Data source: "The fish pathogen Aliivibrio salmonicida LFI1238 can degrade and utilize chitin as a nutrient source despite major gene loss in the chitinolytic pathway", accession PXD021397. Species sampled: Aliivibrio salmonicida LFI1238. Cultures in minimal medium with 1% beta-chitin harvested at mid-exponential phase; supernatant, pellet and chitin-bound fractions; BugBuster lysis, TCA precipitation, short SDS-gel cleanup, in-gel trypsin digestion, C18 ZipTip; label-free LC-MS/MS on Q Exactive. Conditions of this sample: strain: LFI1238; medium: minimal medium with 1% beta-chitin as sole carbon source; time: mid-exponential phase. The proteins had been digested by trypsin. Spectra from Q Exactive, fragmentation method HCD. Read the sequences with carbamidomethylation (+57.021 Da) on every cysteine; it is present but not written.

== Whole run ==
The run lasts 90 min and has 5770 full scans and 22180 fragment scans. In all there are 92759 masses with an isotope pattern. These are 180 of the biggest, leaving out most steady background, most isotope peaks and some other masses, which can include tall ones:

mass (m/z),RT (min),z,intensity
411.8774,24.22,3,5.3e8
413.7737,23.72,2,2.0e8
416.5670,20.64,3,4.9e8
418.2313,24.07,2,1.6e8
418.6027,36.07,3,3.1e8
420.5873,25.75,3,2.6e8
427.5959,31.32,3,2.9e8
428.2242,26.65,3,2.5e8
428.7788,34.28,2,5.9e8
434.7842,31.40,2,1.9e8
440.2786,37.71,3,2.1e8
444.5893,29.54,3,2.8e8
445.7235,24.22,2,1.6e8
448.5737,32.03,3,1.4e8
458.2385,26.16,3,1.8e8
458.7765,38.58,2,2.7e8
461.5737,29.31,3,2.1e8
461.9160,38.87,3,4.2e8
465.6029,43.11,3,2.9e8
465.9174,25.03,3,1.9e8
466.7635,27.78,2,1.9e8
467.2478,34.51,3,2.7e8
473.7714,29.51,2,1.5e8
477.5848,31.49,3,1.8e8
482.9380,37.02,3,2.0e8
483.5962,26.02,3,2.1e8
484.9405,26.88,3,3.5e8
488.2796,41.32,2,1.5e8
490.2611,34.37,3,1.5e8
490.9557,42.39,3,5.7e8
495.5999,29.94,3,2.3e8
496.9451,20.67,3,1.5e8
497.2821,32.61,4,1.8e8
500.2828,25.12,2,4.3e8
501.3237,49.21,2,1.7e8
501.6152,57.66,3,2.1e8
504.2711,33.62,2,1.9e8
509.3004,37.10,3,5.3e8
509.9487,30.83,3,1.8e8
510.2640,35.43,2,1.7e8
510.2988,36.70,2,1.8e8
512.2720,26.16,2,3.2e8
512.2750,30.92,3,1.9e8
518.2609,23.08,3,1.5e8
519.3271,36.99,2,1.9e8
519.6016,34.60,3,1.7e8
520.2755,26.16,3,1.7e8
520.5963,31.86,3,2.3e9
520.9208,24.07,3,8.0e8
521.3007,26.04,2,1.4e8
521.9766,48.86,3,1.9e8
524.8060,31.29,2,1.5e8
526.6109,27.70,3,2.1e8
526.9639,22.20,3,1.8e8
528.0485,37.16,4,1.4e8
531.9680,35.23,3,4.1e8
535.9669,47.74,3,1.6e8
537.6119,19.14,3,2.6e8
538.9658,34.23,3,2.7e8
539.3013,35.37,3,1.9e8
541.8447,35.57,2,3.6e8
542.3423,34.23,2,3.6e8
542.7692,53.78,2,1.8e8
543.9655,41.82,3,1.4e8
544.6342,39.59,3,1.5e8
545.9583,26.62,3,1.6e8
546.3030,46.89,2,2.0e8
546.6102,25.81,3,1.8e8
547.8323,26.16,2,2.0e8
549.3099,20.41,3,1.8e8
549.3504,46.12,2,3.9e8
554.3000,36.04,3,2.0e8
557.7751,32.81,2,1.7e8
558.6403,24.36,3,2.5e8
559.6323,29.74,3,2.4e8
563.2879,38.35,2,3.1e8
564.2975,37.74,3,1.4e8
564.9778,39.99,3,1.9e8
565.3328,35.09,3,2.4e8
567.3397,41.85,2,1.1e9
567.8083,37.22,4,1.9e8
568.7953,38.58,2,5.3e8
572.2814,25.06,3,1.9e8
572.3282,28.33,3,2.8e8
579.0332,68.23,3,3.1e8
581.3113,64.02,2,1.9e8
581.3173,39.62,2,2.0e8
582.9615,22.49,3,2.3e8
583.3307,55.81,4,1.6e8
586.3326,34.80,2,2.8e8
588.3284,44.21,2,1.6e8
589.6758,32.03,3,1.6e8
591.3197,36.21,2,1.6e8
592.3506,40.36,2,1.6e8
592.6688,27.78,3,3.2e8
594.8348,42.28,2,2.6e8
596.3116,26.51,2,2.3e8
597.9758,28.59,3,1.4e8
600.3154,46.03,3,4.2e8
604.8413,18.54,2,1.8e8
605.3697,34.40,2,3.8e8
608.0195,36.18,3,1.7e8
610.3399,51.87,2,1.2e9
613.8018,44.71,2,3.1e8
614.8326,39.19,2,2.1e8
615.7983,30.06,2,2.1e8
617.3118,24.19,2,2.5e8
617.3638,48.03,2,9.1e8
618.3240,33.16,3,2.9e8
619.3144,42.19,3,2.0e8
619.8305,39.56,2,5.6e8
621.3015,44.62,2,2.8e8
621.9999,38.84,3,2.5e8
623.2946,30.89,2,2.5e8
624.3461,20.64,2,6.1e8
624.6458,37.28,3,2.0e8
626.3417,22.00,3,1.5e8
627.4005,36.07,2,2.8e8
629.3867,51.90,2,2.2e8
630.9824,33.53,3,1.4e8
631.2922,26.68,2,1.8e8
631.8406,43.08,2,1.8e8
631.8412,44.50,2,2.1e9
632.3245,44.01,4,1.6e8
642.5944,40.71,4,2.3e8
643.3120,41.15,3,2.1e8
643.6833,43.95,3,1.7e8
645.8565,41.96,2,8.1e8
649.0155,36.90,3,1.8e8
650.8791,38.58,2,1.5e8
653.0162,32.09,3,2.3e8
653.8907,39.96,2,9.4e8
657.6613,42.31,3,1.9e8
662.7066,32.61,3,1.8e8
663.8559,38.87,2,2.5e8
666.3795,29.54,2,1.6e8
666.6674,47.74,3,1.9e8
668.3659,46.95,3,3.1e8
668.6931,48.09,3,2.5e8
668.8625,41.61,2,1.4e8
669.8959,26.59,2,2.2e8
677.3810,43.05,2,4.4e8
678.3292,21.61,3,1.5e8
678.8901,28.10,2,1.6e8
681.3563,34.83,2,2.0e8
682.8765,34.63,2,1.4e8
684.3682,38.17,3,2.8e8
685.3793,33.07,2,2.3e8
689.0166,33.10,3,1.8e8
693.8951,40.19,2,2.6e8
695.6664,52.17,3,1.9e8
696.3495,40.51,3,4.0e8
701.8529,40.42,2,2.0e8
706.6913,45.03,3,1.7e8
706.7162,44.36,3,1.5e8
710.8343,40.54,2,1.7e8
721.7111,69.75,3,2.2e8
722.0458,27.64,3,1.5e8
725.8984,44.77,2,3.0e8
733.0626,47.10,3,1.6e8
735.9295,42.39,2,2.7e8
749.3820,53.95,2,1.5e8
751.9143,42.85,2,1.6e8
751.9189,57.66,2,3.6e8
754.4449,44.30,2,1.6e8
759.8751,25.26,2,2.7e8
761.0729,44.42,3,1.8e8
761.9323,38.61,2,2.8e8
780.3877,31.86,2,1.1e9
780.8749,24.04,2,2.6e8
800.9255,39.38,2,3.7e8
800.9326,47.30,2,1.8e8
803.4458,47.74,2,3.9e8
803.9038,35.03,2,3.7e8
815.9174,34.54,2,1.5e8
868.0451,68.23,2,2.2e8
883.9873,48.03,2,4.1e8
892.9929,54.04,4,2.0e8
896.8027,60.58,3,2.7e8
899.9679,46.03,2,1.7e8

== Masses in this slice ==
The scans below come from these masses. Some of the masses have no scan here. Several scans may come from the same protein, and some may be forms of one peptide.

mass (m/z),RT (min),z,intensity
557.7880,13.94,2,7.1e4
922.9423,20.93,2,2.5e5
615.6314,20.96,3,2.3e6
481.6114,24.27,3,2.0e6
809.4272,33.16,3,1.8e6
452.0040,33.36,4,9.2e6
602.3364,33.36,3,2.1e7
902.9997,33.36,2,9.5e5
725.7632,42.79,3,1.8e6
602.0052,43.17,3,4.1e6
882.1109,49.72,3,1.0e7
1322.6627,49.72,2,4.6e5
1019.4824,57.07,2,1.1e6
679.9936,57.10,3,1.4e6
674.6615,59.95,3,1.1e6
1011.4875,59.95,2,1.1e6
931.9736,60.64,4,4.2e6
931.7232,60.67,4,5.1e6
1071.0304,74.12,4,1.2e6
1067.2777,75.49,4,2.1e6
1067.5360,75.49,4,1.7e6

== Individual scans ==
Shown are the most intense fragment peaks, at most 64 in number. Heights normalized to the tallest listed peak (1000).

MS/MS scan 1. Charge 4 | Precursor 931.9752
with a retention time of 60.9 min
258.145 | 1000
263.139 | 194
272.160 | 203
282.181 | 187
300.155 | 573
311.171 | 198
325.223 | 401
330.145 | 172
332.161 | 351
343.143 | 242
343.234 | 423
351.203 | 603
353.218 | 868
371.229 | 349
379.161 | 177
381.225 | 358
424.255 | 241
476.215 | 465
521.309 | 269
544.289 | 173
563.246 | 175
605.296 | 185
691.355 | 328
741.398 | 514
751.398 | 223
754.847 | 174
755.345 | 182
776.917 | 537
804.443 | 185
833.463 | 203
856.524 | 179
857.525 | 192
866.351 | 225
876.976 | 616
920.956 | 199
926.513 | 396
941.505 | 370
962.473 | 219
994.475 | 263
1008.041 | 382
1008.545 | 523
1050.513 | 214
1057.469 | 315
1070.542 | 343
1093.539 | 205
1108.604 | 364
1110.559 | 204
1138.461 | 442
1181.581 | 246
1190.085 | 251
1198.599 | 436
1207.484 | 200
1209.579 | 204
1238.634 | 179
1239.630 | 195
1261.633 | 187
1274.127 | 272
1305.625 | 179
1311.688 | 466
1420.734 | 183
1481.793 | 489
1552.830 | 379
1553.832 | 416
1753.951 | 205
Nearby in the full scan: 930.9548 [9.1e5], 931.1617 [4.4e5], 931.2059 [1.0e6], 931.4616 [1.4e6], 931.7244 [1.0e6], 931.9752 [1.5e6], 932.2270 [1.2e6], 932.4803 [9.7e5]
Assignments: 381.225 is y3, 544.289 is y4, 691.355 is y5, 804.443 is y6, 941.505 is y7, 1070.542 is y8, 1198.599 is y9, 1311.688 is y10, 1481.793 is y12, 741.398 is y12++, 1552.830 is y13, 776.917 is y13++, 833.463 is y14++, 876.976 is y15++, 926.513 is y16++, 1008.041 is y17++, 258.145 is b3, 371.229 is b4, 1181.581 is y9-NH3, 353.218 is b4-H2O, 343.234 is a4, 263.139 is internal YV, 272.160 is internal ASL, 379.161 is internal SYQ, 476.215 is internal PSYQ, 563.246 is internal PSYQS, 1008.545 is y17++ isotope, 1553.832 is y13 isotope
Best hit: VASLPSYQSSTDSNASLYVSIAGLIQEHLFYHPK isolated at M+2
Posterior probability: 0.90

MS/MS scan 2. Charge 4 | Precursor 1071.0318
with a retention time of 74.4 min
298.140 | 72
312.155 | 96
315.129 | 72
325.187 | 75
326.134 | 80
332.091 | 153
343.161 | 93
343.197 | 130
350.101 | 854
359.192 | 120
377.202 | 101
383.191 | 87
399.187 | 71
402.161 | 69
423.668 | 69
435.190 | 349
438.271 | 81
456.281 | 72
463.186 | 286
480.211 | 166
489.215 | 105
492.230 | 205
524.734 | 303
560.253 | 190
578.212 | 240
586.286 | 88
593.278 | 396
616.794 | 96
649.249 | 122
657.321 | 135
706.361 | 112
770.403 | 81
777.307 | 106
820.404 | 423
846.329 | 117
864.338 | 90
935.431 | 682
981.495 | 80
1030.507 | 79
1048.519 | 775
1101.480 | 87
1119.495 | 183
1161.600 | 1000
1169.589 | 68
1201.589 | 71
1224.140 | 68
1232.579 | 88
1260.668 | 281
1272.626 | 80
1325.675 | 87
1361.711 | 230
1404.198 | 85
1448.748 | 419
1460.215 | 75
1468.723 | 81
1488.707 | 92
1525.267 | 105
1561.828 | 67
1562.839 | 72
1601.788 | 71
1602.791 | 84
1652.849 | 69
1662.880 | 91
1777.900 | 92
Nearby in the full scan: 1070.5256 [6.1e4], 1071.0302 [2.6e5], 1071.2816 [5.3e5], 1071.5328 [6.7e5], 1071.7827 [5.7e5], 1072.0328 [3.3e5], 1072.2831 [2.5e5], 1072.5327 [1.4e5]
Assignments: 377.202 is y3, 492.230 is y4, 593.278 is y5, 706.361 is y6, 820.404 is y7, 935.431 is y8, 1048.519 is y9, 1161.600 is y10, 1260.668 is y11, 1361.711 is y12, 1448.748 is y13, 1561.828 is y14, 1662.880 is y15, 1777.900 is y16, 1224.140 is y22++, 1404.198 is y26++, 1468.723 is y27++, 1525.267 is y28++, 1652.849 is y31++, 350.101 is b3, 463.186 is b4, 578.212 is b5, 649.249 is b6, 777.307 is b7, 864.338 is b8, 1119.495 is b11, 1232.579 is b12, 359.192 is y3-H2O, 1030.507 is y9-H2O, 1460.215 is y27-NH3++, 332.091 is b3-H2O, 399.187 is b4-CH4SO, 846.329 is b8-H2O, 1101.480 is b11-H2O, 435.190 is a4, 315.129 is internal DAQ, 343.161 is internal LDN, 343.197 is internal SLAA, 402.161 is internal DAQS, 1562.839 is y14 isotope
Best hit: M(+15.99)SDIDAQSLAAIIESASDGKTHFVDTLSTVILDNITDETK
Posterior probability: 0.99

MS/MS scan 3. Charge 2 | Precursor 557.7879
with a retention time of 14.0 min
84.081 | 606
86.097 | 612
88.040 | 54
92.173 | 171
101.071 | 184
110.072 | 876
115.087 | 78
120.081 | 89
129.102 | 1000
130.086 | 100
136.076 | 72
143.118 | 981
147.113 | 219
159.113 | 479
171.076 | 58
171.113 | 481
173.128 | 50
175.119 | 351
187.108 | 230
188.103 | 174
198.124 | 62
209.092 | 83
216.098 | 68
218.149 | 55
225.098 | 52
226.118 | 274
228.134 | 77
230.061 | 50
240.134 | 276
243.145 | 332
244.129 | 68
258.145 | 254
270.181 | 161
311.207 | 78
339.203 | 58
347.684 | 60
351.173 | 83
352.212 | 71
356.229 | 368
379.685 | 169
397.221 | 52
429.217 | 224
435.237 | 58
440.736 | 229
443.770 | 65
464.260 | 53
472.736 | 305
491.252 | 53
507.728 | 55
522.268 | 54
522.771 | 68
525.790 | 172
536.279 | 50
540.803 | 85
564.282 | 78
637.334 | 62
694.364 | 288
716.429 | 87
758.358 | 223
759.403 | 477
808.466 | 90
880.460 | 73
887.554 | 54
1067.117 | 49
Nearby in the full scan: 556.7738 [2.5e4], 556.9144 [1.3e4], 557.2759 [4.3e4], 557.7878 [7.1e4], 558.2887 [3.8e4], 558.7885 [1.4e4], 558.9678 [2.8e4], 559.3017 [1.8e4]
Assignments: 175.119 is y1, 435.237 is y3, 564.282 is y4, 351.173 is y5++, 758.358 is y6, 379.685 is y6++, 429.217 is y7++, 472.736 is y8++, 522.268 is y9++, 171.113 is b2, 258.145 is b3, 694.364 is y6-CH4SO, 347.684 is y6-CH4SO++, 397.221 is y7-CH4SO++, 880.460 is y8-CH4SO, 440.736 is y8-CH4SO++, 240.134 is b3-H2O, 339.203 is b4-H2O, 143.118 is a2, 525.790 is parent-CH4SO++, 159.113 is internal VS-CO, 187.108 is internal VS, 226.118 is internal SVG-H2O, 244.129 is internal SVG, 86.097 is immonium L/I, 110.072 is immonium H, 522.771 is y9++ isotope
Best hit: AVSVGHEM(+15.99)LR
Posterior probability: 0.99

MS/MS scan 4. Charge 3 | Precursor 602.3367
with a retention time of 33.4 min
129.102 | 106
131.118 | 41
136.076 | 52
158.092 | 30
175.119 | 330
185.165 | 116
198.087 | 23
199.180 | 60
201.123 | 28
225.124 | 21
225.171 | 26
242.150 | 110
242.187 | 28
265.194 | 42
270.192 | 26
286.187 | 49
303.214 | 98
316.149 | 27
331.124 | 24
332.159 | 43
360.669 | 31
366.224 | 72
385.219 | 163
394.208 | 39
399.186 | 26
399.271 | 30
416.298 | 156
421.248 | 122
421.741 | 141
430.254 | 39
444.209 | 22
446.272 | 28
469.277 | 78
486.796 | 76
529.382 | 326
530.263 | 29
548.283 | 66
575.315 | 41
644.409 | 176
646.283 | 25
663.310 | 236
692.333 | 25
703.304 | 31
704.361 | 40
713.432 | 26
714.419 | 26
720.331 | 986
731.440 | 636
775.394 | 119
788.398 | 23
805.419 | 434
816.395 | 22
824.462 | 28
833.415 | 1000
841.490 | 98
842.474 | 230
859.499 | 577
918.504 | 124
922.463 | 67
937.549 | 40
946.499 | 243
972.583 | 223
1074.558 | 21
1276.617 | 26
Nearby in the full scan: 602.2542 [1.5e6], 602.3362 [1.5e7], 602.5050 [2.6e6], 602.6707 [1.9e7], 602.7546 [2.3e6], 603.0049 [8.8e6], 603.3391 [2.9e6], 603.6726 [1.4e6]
Assignments: 175.119 is y1, 303.214 is y2, 416.298 is y3, 529.382 is y4, 265.194 is y4++, 644.409 is y5, 731.440 is y6, 366.224 is y6++, 859.499 is y7, 430.254 is y7++, 972.583 is y8, 486.796 is y8++, 270.192 is b2, 385.219 is b3, 548.283 is b4, 663.310 is b5, 332.159 is b5++, 720.331 is b6, 360.669 is b6++, 833.415 is b7, 946.499 is b8, 1074.558 is b9, 1276.617 is b11, 158.092 is y1-NH3, 286.187 is y2-NH3, 399.271 is y3-NH3, 713.432 is y6-H2O, 714.419 is y6-NH3, 841.490 is y7-H2O, 842.474 is y7-NH3, 421.248 is y7-H2O++, 421.741 is y7-NH3++, 646.283 is b5-NH3, 703.304 is b6-NH3, 816.395 is b7-NH3, 692.333 is a6, 805.419 is a7, 918.504 is a8, 242.150 is internal IQ, 242.187 is internal LK, 316.149 is internal SDI, 331.124 is internal QSD, 444.209 is internal IQSD, 136.076 is immonium Y
Best hit: RLDYDGIIQSDILKR
Posterior probability: 0.99

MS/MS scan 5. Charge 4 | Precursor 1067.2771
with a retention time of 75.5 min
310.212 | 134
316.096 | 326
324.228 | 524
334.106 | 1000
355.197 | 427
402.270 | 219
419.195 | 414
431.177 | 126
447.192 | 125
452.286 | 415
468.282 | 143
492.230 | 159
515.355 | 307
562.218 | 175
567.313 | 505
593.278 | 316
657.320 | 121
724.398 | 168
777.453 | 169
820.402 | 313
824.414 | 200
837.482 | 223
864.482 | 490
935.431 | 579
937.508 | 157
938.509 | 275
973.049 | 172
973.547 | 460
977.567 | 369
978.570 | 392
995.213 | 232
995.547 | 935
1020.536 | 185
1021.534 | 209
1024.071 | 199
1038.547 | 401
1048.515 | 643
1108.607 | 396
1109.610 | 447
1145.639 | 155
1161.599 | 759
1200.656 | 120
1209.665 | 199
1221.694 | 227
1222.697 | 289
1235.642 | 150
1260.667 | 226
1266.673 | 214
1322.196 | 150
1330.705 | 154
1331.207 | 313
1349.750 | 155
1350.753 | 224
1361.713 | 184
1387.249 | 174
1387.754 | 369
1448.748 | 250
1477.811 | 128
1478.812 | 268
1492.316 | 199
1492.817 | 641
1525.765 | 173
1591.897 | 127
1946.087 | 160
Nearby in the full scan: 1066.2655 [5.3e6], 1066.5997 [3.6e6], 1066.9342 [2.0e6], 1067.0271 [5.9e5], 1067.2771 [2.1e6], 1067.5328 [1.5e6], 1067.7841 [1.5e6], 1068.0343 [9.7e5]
Assignments: 492.230 is y4, 593.278 is y5, 820.402 is y7, 935.431 is y8, 1048.515 is y9, 1161.599 is y10, 1260.667 is y11, 1361.713 is y12, 1448.748 is y13, 334.106 is b3, 447.192 is b4, 562.218 is b5, 316.096 is b3-H2O, 419.195 is a4, 431.177 is internal SDID
Best hit: MSDIDAQ(+0.98)SLAAIIESASDGKTHFVDTLSTVILDNITDETK
Posterior probability: 0.50
Alternatives: MSDIDAQSLAAIIESASDGKTHFVDTLSTVILDNITDETK isolated at M+1, probability 0.40
The 1 Da shift has two readings: isotope or deamidation.

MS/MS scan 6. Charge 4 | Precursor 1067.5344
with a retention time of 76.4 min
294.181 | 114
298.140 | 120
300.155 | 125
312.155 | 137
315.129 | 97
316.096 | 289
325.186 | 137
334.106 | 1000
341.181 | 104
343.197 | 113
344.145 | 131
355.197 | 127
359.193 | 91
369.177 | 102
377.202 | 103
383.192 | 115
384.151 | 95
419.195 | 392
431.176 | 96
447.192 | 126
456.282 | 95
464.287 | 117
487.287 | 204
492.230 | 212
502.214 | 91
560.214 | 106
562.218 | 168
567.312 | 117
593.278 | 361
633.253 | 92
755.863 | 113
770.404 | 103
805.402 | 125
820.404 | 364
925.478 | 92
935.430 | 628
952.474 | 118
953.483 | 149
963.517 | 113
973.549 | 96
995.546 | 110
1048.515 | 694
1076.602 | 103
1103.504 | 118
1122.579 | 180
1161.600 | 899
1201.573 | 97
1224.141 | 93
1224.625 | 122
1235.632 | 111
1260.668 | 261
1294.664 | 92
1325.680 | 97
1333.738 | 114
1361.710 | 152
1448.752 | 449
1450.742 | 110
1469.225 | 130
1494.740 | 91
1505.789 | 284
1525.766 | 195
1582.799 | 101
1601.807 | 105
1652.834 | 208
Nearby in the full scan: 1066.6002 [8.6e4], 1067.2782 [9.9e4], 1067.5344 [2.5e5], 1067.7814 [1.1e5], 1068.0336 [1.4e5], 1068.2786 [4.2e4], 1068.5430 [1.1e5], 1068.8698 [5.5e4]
Assignments: 377.202 is y3, 492.230 is y4, 593.278 is y5, 820.404 is y7, 935.430 is y8, 1048.515 is y9, 1161.600 is y10, 1260.668 is y11, 1361.710 is y12, 1448.752 is y13, 1224.141 is y22++, 1652.834 is y31++, 334.106 is b3, 447.192 is b4, 562.218 is b5, 633.253 is b6, 1103.504 is b11, 359.193 is y3-H2O, 1122.579 is y20-H2O++, 316.096 is b3-H2O, 419.195 is a4, 300.155 is internal IDA, 315.129 is internal DAQ, 343.197 is internal SLAA, 344.145 is internal DID, 431.176 is internal SDID
Best hit: MSDIDAQSLAAIIESASDGKTHFVDTLSTVILDNITDETK isolated at M+2
Posterior probability: 0.90

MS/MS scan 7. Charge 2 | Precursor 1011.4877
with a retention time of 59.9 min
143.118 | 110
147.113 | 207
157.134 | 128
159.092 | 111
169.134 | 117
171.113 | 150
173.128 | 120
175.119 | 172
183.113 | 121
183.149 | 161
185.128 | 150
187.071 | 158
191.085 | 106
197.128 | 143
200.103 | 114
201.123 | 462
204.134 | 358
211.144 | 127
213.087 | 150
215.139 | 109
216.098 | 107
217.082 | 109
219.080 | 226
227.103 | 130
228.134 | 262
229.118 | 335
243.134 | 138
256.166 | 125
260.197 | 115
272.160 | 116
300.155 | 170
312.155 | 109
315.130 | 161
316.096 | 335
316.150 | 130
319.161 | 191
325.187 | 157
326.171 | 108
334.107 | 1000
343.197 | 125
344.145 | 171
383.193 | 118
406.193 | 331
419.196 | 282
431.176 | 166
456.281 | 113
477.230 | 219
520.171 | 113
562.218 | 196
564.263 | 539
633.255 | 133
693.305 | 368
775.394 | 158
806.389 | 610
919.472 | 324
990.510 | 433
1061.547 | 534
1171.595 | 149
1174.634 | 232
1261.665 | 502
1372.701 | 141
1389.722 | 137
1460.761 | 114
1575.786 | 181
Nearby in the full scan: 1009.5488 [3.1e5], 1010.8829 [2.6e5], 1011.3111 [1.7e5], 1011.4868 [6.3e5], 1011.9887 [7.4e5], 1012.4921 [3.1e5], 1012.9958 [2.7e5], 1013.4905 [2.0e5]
Assignments: 147.113 is y1, 204.134 is y2, 319.161 is y3, 406.193 is y4, 477.230 is y5, 564.263 is y6, 693.305 is y7, 806.389 is y8, 919.472 is y9, 990.510 is y10, 1061.547 is y11, 1174.634 is y12, 1261.665 is y13, 1389.722 is y14, 1460.761 is y15, 1575.786 is y16, 219.080 is b2, 334.107 is b3, 562.218 is b5, 633.255 is b6, 1372.701 is y14-NH3, 316.096 is b3-H2O, 191.085 is a2, 157.134 is internal LA-CO, 173.128 is internal SL-CO, 183.113 is internal SL-H2O, 185.128 is internal LA, 187.071 is internal DA, 200.103 is internal AQ, 201.123 is internal SL, 215.139 is internal IE-CO, 216.098 is internal QS, 217.082 is internal ES, 229.118 is internal DI, 243.134 is internal IE, 256.166 is internal LAA, 272.160 is internal SLA, 300.155 is internal IDA, 315.130 is internal DAQ, 316.150 is internal SDI, 343.197 is internal SLAA, 344.145 is internal DID, 431.176 is internal SDID
Best hit: MSDIDAQSLAAIIESASDGK
Posterior probability: 0.99

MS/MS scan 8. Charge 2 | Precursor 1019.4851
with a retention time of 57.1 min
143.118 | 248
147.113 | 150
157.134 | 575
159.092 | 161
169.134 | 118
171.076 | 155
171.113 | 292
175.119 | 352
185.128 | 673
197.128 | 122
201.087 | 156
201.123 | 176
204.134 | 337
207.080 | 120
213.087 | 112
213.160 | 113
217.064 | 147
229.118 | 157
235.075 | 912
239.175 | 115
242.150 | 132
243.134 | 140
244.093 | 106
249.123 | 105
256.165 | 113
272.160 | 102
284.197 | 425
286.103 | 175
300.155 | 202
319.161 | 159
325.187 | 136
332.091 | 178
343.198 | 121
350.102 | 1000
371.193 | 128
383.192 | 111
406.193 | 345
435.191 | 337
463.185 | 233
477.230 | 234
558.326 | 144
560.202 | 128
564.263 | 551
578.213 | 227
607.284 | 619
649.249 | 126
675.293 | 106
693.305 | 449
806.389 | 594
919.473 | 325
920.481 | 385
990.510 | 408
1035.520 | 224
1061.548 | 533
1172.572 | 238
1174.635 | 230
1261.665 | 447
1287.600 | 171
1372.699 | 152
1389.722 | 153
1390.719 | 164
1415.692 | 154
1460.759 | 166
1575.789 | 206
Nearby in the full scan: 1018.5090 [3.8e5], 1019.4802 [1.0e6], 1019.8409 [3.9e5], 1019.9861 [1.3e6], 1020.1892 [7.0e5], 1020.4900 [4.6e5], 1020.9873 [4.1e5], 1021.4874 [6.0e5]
Compared with scan 7, the neutral mass is about 15.99 Da heavier. Recurring here: that scan's y9, y10, y11, y12, y13, y14, y15 and y16. Shifted by that mass: that scan's b2 to 235.075, b3 to 350.102, b5 to 578.213, b6 to 649.249.
Assignments: 147.113 is y1, 204.134 is y2, 319.161 is y3, 406.193 is y4, 477.230 is y5, 564.263 is y6, 693.305 is y7, 806.389 is y8, 919.473 is y9, 990.510 is y10, 1061.548 is y11, 1174.635 is y12, 1261.665 is y13, 1389.722 is y14, 1460.759 is y15, 1575.789 is y16, 235.075 is b2, 350.102 is b3, 463.185 is b4, 578.213 is b5, 649.249 is b6, 675.293 is y7-H2O, 1372.699 is y14-NH3, 171.076 is b2-CH4SO, 217.064 is b2-H2O, 286.103 is b3-CH4SO, 332.091 is b3-H2O, 560.202 is b5-H2O, 207.080 is a2, 435.191 is a4, 157.134 is internal LA-CO, 185.128 is internal LA, 201.123 is internal SL, 229.118 is internal DI, 243.134 is internal IE, 256.165 is internal LAA, 272.160 is internal SLA, 300.155 is internal IDA, 343.198 is internal SLAA, 1390.719 is y14 isotope
Best hit: M(+15.99)SDIDAQSLAAIIESASDGK
Posterior probability: 0.99

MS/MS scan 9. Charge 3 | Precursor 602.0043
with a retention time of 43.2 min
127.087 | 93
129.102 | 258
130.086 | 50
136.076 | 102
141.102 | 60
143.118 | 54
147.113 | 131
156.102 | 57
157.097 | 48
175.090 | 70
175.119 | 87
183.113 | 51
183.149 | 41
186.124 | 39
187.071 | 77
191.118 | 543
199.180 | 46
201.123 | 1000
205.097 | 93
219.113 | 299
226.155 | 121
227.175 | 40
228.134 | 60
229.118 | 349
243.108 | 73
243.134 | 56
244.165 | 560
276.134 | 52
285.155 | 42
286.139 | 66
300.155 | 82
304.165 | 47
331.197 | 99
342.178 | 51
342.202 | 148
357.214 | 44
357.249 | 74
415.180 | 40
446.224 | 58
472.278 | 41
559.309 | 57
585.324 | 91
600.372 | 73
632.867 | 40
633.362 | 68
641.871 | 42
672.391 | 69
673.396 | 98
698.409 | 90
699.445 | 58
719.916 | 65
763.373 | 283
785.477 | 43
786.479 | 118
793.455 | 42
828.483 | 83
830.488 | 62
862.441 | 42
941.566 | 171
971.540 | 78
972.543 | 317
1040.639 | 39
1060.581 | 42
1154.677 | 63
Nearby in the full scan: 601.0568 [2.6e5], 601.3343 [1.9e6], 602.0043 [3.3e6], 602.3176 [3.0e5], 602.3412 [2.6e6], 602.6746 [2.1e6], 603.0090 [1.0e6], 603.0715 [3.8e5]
Assignments: 147.113 is y1, 244.165 is y2, 357.249 is y3, 472.278 is y4, 600.372 is y5, 699.445 is y6, 828.483 is y7, 941.566 is y8, 1040.639 is y9, 1154.677 is y10, 641.871 is y11++, 719.916 is y13++, 793.455 is y14++, 219.113 is b2, 129.102 is y1-H2O, 130.086 is y1-NH3, 226.155 is y2-H2O, 632.867 is y11-H2O++, 633.362 is y11-NH3++, 191.118 is a2, 276.134 is internal AFG, 285.155 is internal GVQ, 304.165 is internal FGV, 342.178 is internal VQN, 342.202 is internal VLE, 357.214 is internal EVK
Best hit: FAFGVQNVLEVKDIPK
Posterior probability: 0.99

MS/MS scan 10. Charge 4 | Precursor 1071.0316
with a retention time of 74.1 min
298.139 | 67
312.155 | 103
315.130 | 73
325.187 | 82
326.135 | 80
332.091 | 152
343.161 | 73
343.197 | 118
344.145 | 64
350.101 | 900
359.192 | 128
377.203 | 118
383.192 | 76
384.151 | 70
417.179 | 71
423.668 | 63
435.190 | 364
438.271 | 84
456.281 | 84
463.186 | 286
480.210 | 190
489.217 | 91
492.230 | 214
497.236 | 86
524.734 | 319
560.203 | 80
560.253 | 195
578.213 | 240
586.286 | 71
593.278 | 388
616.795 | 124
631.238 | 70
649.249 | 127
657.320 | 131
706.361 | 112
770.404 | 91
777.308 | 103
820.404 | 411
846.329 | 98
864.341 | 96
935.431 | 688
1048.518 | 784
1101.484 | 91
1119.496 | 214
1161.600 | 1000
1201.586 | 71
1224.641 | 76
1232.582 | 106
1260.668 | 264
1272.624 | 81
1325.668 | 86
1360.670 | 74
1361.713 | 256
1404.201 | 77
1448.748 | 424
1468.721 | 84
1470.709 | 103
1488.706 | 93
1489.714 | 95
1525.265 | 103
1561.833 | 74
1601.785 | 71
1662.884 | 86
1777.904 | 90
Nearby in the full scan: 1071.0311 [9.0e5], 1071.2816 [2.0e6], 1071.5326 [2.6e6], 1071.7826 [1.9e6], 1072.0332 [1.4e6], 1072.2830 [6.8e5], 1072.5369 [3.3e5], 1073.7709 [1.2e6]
Same precursor as scan 2 and at about the same time. Recurring here: scan 2's y12, y13, y14, y15, y16, y26++, y27++ and y28++.
Assignments: 377.203 is y3, 492.230 is y4, 593.278 is y5, 706.361 is y6, 820.404 is y7, 935.431 is y8, 1048.518 is y9, 1161.600 is y10, 1260.668 is y11, 1361.713 is y12, 1448.748 is y13, 1561.833 is y14, 1662.884 is y15, 1777.904 is y16, 1404.201 is y26++, 1468.721 is y27++, 1525.265 is y28++, 350.101 is b3, 463.186 is b4, 578.213 is b5, 649.249 is b6, 777.308 is b7, 864.341 is b8, 1119.496 is b11, 1232.582 is b12, 359.192 is y3-H2O, 332.091 is b3-H2O, 560.203 is b5-H2O, 631.238 is b6-H2O, 846.329 is b8-H2O, 1101.484 is b11-H2O, 435.190 is a4, 315.130 is internal DAQ, 343.161 is internal LDN, 343.197 is internal SLAA, 344.145 is internal DID
Best hit: M(+15.99)SDIDAQSLAAIIESASDGKTHFVDTLSTVILDNITDETK
Posterior probability: 0.99

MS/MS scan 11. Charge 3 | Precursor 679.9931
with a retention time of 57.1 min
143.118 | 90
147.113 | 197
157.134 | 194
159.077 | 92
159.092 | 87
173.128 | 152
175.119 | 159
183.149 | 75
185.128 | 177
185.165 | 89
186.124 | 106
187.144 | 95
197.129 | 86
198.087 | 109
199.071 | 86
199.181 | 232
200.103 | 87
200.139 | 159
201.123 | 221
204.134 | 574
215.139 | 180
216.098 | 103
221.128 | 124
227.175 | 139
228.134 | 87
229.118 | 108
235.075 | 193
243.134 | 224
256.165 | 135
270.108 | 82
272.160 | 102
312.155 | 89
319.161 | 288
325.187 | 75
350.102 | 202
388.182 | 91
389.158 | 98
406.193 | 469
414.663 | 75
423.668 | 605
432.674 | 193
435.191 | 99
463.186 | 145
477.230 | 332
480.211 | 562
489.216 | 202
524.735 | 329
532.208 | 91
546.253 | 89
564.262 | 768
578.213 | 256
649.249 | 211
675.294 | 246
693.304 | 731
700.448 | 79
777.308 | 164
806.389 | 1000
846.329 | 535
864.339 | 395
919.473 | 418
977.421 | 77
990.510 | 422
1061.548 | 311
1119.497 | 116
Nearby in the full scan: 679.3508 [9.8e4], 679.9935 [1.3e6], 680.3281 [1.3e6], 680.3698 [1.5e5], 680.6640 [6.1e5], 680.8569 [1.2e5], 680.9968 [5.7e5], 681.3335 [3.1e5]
Same neutral mass as scan 8, in a different charge state and at about the same time. Shared peaks include scan 8's y4, y5, y6, y7, y8, y9, y10 and y11.
Assignments: 147.113 is y1, 204.134 is y2, 319.161 is y3, 406.193 is y4, 477.230 is y5, 564.262 is y6, 693.304 is y7, 806.389 is y8, 919.473 is y9, 990.510 is y10, 1061.548 is y11, 235.075 is b2, 350.102 is b3, 463.186 is b4, 578.213 is b5, 649.249 is b6, 777.308 is b7, 864.339 is b8, 977.421 is b9, 1119.497 is b11, 186.124 is y2-H2O, 388.182 is y4-H2O, 546.253 is y6-H2O, 675.294 is y7-H2O, 846.329 is b8-H2O, 435.191 is a4, 157.134 is internal LA-CO, 159.077 is internal SA, 173.128 is internal SL-CO, 185.128 is internal LA, 198.087 is internal QS-H2O, 199.181 is internal II-CO, 200.103 is internal AQ, 201.123 is internal SL, 215.139 is internal IE-CO, 216.098 is internal QS, 227.175 is internal II, 229.118 is internal DI, 243.134 is internal IE, 256.165 is internal LAA, 272.160 is internal SLA
Best hit: M(+15.99)SDIDAQSLAAIIESASDGK
Posterior probability: 0.99

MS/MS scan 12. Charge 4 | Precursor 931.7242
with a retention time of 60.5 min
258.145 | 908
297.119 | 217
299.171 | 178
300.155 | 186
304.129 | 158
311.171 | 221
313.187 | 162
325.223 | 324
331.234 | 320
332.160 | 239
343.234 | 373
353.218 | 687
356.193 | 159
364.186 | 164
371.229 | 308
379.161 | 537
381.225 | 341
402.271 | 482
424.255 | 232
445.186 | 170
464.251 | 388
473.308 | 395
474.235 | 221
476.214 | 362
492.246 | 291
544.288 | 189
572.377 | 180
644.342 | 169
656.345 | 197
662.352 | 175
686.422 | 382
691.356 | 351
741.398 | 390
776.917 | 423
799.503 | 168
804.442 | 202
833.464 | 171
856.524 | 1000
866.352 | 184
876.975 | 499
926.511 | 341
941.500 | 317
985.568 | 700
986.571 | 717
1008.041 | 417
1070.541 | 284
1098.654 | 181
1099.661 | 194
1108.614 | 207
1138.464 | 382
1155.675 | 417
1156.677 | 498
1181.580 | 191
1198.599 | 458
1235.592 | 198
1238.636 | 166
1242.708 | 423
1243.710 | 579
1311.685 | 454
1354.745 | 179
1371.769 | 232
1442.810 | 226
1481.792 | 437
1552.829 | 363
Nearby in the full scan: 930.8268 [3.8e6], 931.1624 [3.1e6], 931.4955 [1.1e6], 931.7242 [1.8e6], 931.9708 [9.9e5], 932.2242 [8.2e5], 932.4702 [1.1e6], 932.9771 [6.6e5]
Assignments: 381.225 is y3, 544.288 is y4, 691.356 is y5, 804.442 is y6, 941.500 is y7, 1070.541 is y8, 1198.599 is y9, 1311.685 is y10, 656.345 is y10++, 1481.792 is y12, 741.398 is y12++, 1552.829 is y13, 776.917 is y13++, 833.464 is y14++, 876.975 is y15++, 926.511 is y16++, 1008.041 is y17++, 258.145 is b3, 371.229 is b4, 1181.580 is y9-NH3, 353.218 is b4-H2O, 343.234 is a4, 364.186 is internal SLY, 379.161 is internal SYQ, 476.214 is internal PSYQ
Best hit: VASLPSYQSSTDSNASLYVSIAGLIQEHLFYHPK isolated at M+1
Posterior probability: 0.85

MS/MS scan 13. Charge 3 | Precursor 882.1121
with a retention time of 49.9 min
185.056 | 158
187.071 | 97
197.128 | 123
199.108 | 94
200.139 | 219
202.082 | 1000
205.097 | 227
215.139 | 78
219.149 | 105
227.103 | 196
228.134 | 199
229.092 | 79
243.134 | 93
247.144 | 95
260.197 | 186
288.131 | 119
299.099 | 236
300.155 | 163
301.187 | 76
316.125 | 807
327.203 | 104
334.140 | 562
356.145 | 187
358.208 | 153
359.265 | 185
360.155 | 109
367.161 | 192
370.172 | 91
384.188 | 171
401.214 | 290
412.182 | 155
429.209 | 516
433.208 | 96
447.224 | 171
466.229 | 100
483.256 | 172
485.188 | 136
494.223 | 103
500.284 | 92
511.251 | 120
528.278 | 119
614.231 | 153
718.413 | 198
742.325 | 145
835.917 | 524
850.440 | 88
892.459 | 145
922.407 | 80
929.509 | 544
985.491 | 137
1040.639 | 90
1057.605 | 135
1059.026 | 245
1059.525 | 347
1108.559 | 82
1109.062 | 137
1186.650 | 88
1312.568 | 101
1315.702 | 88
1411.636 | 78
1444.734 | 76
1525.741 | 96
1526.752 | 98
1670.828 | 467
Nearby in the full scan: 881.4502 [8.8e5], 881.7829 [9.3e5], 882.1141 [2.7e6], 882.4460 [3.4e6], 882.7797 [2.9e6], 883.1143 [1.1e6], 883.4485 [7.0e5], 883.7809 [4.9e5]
Assignments: 260.197 is y2, 359.265 is y3, 718.413 is y6, 929.509 is y8, 1057.605 is y9, 1186.650 is y10, 1444.734 is y12, 1670.828 is y14, 835.917 is y14++, 892.459 is y15++, 985.491 is y17++, 1059.026 is y18++, 1108.559 is y19++, 202.082 is b2, 316.125 is b3, 429.209 is b4, 528.278 is b5, 185.056 is b2-NH3, 299.099 is b3-NH3, 412.182 is b4-NH3, 511.251 is b5-NH3, 288.131 is a3, 401.214 is a4, 500.284 is a5, 187.071 is internal GE, 199.108 is internal PE-CO, 200.139 is internal NL-CO, 205.097 is internal FG, 215.139 is internal EL-CO, 219.149 is internal VF-CO, 227.103 is internal PE, 228.134 is internal NL, 229.092 is internal NN, 243.134 is internal EL, 247.144 is internal VF, 300.155 is internal GEL, 327.203 is internal NLV, 334.140 is internal FGE, 356.145 is internal PEE, 360.155 is internal PFD, 433.208 is internal VFGE, 447.224 is internal FGEL, 485.188 is internal PEEE, 614.231 is internal PEEEE, 742.325 is internal PEEEEK, 1059.525 is y18++ isotope, 1109.062 is y19++ isotope
Best hit: SNNLVFGELPEEEEKPNPFDVLK
Posterior probability: 0.99

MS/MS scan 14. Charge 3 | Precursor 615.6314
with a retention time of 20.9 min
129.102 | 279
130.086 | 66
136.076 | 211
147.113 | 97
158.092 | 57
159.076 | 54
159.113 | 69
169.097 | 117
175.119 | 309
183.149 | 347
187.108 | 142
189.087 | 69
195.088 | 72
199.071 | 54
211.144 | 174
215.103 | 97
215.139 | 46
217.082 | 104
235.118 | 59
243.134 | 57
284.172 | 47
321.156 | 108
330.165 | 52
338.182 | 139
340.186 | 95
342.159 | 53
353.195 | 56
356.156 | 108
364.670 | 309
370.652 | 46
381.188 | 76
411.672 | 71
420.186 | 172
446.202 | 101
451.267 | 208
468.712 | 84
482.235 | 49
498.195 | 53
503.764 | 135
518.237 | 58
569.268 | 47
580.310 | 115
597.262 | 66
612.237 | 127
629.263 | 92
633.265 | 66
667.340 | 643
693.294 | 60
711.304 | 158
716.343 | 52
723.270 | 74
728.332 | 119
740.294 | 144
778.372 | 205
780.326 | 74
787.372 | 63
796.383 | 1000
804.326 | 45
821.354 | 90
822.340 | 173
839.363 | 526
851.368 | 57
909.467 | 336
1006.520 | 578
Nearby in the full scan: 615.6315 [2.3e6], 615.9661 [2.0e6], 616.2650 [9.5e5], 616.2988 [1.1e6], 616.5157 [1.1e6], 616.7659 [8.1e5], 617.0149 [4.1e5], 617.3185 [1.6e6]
Assignments: 175.119 is y1, 338.182 is y2, 451.267 is y3, 580.310 is y4, 667.340 is y5, 796.383 is y6, 909.467 is y7, 1006.520 is y8, 503.764 is y8++, 187.108 is b2, 381.188 is b4, 482.235 is b5, 597.262 is b6, 711.304 is b7, 356.156 is b7++, 839.363 is b8, 420.186 is b8++, 468.712 is b9++, 158.092 is y1-NH3, 321.156 is y2-NH3, 778.372 is y6-H2O, 169.097 is b2-H2O, 693.294 is b7-H2O, 821.354 is b8-H2O, 822.340 is b8-NH3, 411.672 is b8-NH3++, 159.113 is a2, 353.195 is a4, 569.268 is a6, 183.149 is internal PL-CO, 189.087 is internal TD-CO, 195.088 is internal GH, 199.071 is internal TD-H2O, 211.144 is internal PL, 215.139 is internal LE-CO, 217.082 is internal TD, 243.134 is internal LE, 330.165 is internal LES, 340.186 is internal PLE, 136.076 is immonium Y
Best hit: VSGHTDNQPLESELYR
Posterior probability: 0.99

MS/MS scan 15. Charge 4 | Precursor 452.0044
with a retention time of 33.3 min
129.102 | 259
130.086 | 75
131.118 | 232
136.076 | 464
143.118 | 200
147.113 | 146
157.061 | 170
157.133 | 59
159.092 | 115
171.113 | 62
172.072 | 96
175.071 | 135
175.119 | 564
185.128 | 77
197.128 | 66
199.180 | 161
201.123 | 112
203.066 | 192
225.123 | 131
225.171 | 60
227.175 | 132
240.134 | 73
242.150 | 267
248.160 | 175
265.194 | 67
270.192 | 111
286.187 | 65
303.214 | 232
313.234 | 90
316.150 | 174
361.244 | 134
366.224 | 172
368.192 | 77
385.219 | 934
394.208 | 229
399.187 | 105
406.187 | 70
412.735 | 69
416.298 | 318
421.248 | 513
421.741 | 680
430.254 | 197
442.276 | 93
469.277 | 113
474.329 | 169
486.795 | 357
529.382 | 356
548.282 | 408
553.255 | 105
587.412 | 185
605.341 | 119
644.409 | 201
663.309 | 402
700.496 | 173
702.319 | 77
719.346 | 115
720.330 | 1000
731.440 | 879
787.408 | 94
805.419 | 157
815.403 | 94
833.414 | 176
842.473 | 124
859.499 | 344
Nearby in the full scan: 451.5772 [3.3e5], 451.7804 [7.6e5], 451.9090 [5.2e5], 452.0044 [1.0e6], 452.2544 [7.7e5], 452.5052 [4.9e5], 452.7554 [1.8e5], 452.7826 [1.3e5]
Same neutral mass as scan 4, at another charge and at about the same time. The peaks in common include scan 4's y4, y4++, y5, y6, y6++, y7, y7++ and y8++.
Assignments: 175.119 is y1, 303.214 is y2, 416.298 is y3, 529.382 is y4, 265.194 is y4++, 644.409 is y5, 731.440 is y6, 366.224 is y6++, 859.499 is y7, 430.254 is y7++, 486.795 is y8++, 270.192 is b2, 385.219 is b3, 548.282 is b4, 663.309 is b5, 720.330 is b6, 833.414 is b7, 286.187 is y2-NH3, 842.473 is y7-NH3, 421.248 is y7-H2O++, 421.741 is y7-NH3++, 368.192 is b3-NH3, 702.319 is b6-H2O, 815.403 is b7-H2O, 805.419 is a7, 143.118 is internal GI-CO, 171.113 is internal GI, 175.071 is internal SD-CO, 199.180 is internal II-CO, 203.066 is internal SD, 227.175 is internal II, 242.150 is internal IQ, 316.150 is internal SDI, 136.076 is immonium Y
Best hit: RLDYDGIIQSDILKR
Posterior probability: 0.99

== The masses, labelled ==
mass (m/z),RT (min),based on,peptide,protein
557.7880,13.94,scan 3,AVSVGHEM(+15.99)LR,motB
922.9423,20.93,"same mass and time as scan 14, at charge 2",VSGHTDNQPLESELYR,motB
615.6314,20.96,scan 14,VSGHTDNQPLESELYR,motB
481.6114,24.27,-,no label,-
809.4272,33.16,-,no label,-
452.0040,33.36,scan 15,RLDYDGIIQSDILKR,Large ribosomal RNA subunit accumulation protein YceD (B6EIZ5)
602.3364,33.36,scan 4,RLDYDGIIQSDILKR,Large ribosomal RNA subunit accumulation protein YceD (B6EIZ5)
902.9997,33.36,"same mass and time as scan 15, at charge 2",RLDYDGIIQSDILKR,Large ribosomal RNA subunit accumulation protein YceD (B6EIZ5)
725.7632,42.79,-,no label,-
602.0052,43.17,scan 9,FAFGVQNVLEVKDIPK,motB
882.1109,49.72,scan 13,SNNLVFGELPEEEEKPNPFDVLK,Large ribosomal RNA subunit accumulation protein YceD (B6EIZ5)
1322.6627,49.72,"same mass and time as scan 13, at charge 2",SNNLVFGELPEEEEKPNPFDVLK,Large ribosomal RNA subunit accumulation protein YceD (B6EIZ5)
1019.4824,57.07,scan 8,M(+15.99)SDIDAQSLAAIIESASDGK,PEP-utilising enzyme (B6EN01)
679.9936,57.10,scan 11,M(+15.99)SDIDAQSLAAIIESASDGK,PEP-utilising enzyme (B6EN01)
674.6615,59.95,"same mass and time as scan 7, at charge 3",MSDIDAQSLAAIIESASDGK,PEP-utilising enzyme (B6EN01)
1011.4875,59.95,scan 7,MSDIDAQSLAAIIESASDGK,PEP-utilising enzyme (B6EN01)
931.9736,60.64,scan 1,VASLPSYQSSTDSNASLYVSIAGLIQEHLFYHPK isolated at M+2,PEP-utilising enzyme (B6EN01)
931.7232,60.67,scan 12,VASLPSYQSSTDSNASLYVSIAGLIQEHLFYHPK isolated at M+1,PEP-utilising enzyme (B6EN01)
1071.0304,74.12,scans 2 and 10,M(+15.99)SDIDAQSLAAIIESASDGKTHFVDTLSTVILDNITDETK,PEP-utilising enzyme (B6EN01)
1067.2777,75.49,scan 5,MSDIDAQ(+0.98)SLAAIIESASDGKTHFVDTLSTVILDNITDETK (uncertain),PEP-utilising enzyme (B6EN01)
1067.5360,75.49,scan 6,MSDIDAQSLAAIIESASDGKTHFVDTLSTVILDNITDETK isolated at M+2,PEP-utilising enzyme (B6EN01)

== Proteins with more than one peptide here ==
- Scans 1, 2, 5, 6, 7, 8, 10, 11 and 12: 3 peptides of PEP-utilising enzyme (VSAL_I1726, B6EN01). These scans cover residues 12-45 and 53-92 of its 294 residues.
- Scans 3, 9 and 14: 3 peptides of Sodium-driven polar flagellar protein MotB (motB, B6EIB1). These scans cover residues 54-69, 220-235 and 245-254 of its 309 residues.
- Scans 4, 13 and 15: 2 peptides of Large ribosomal RNA subunit accumulation protein YceD (VSAL_I2236, B6EIZ5). These scans cover residues 19-33 and 146-168 of its 173 residues.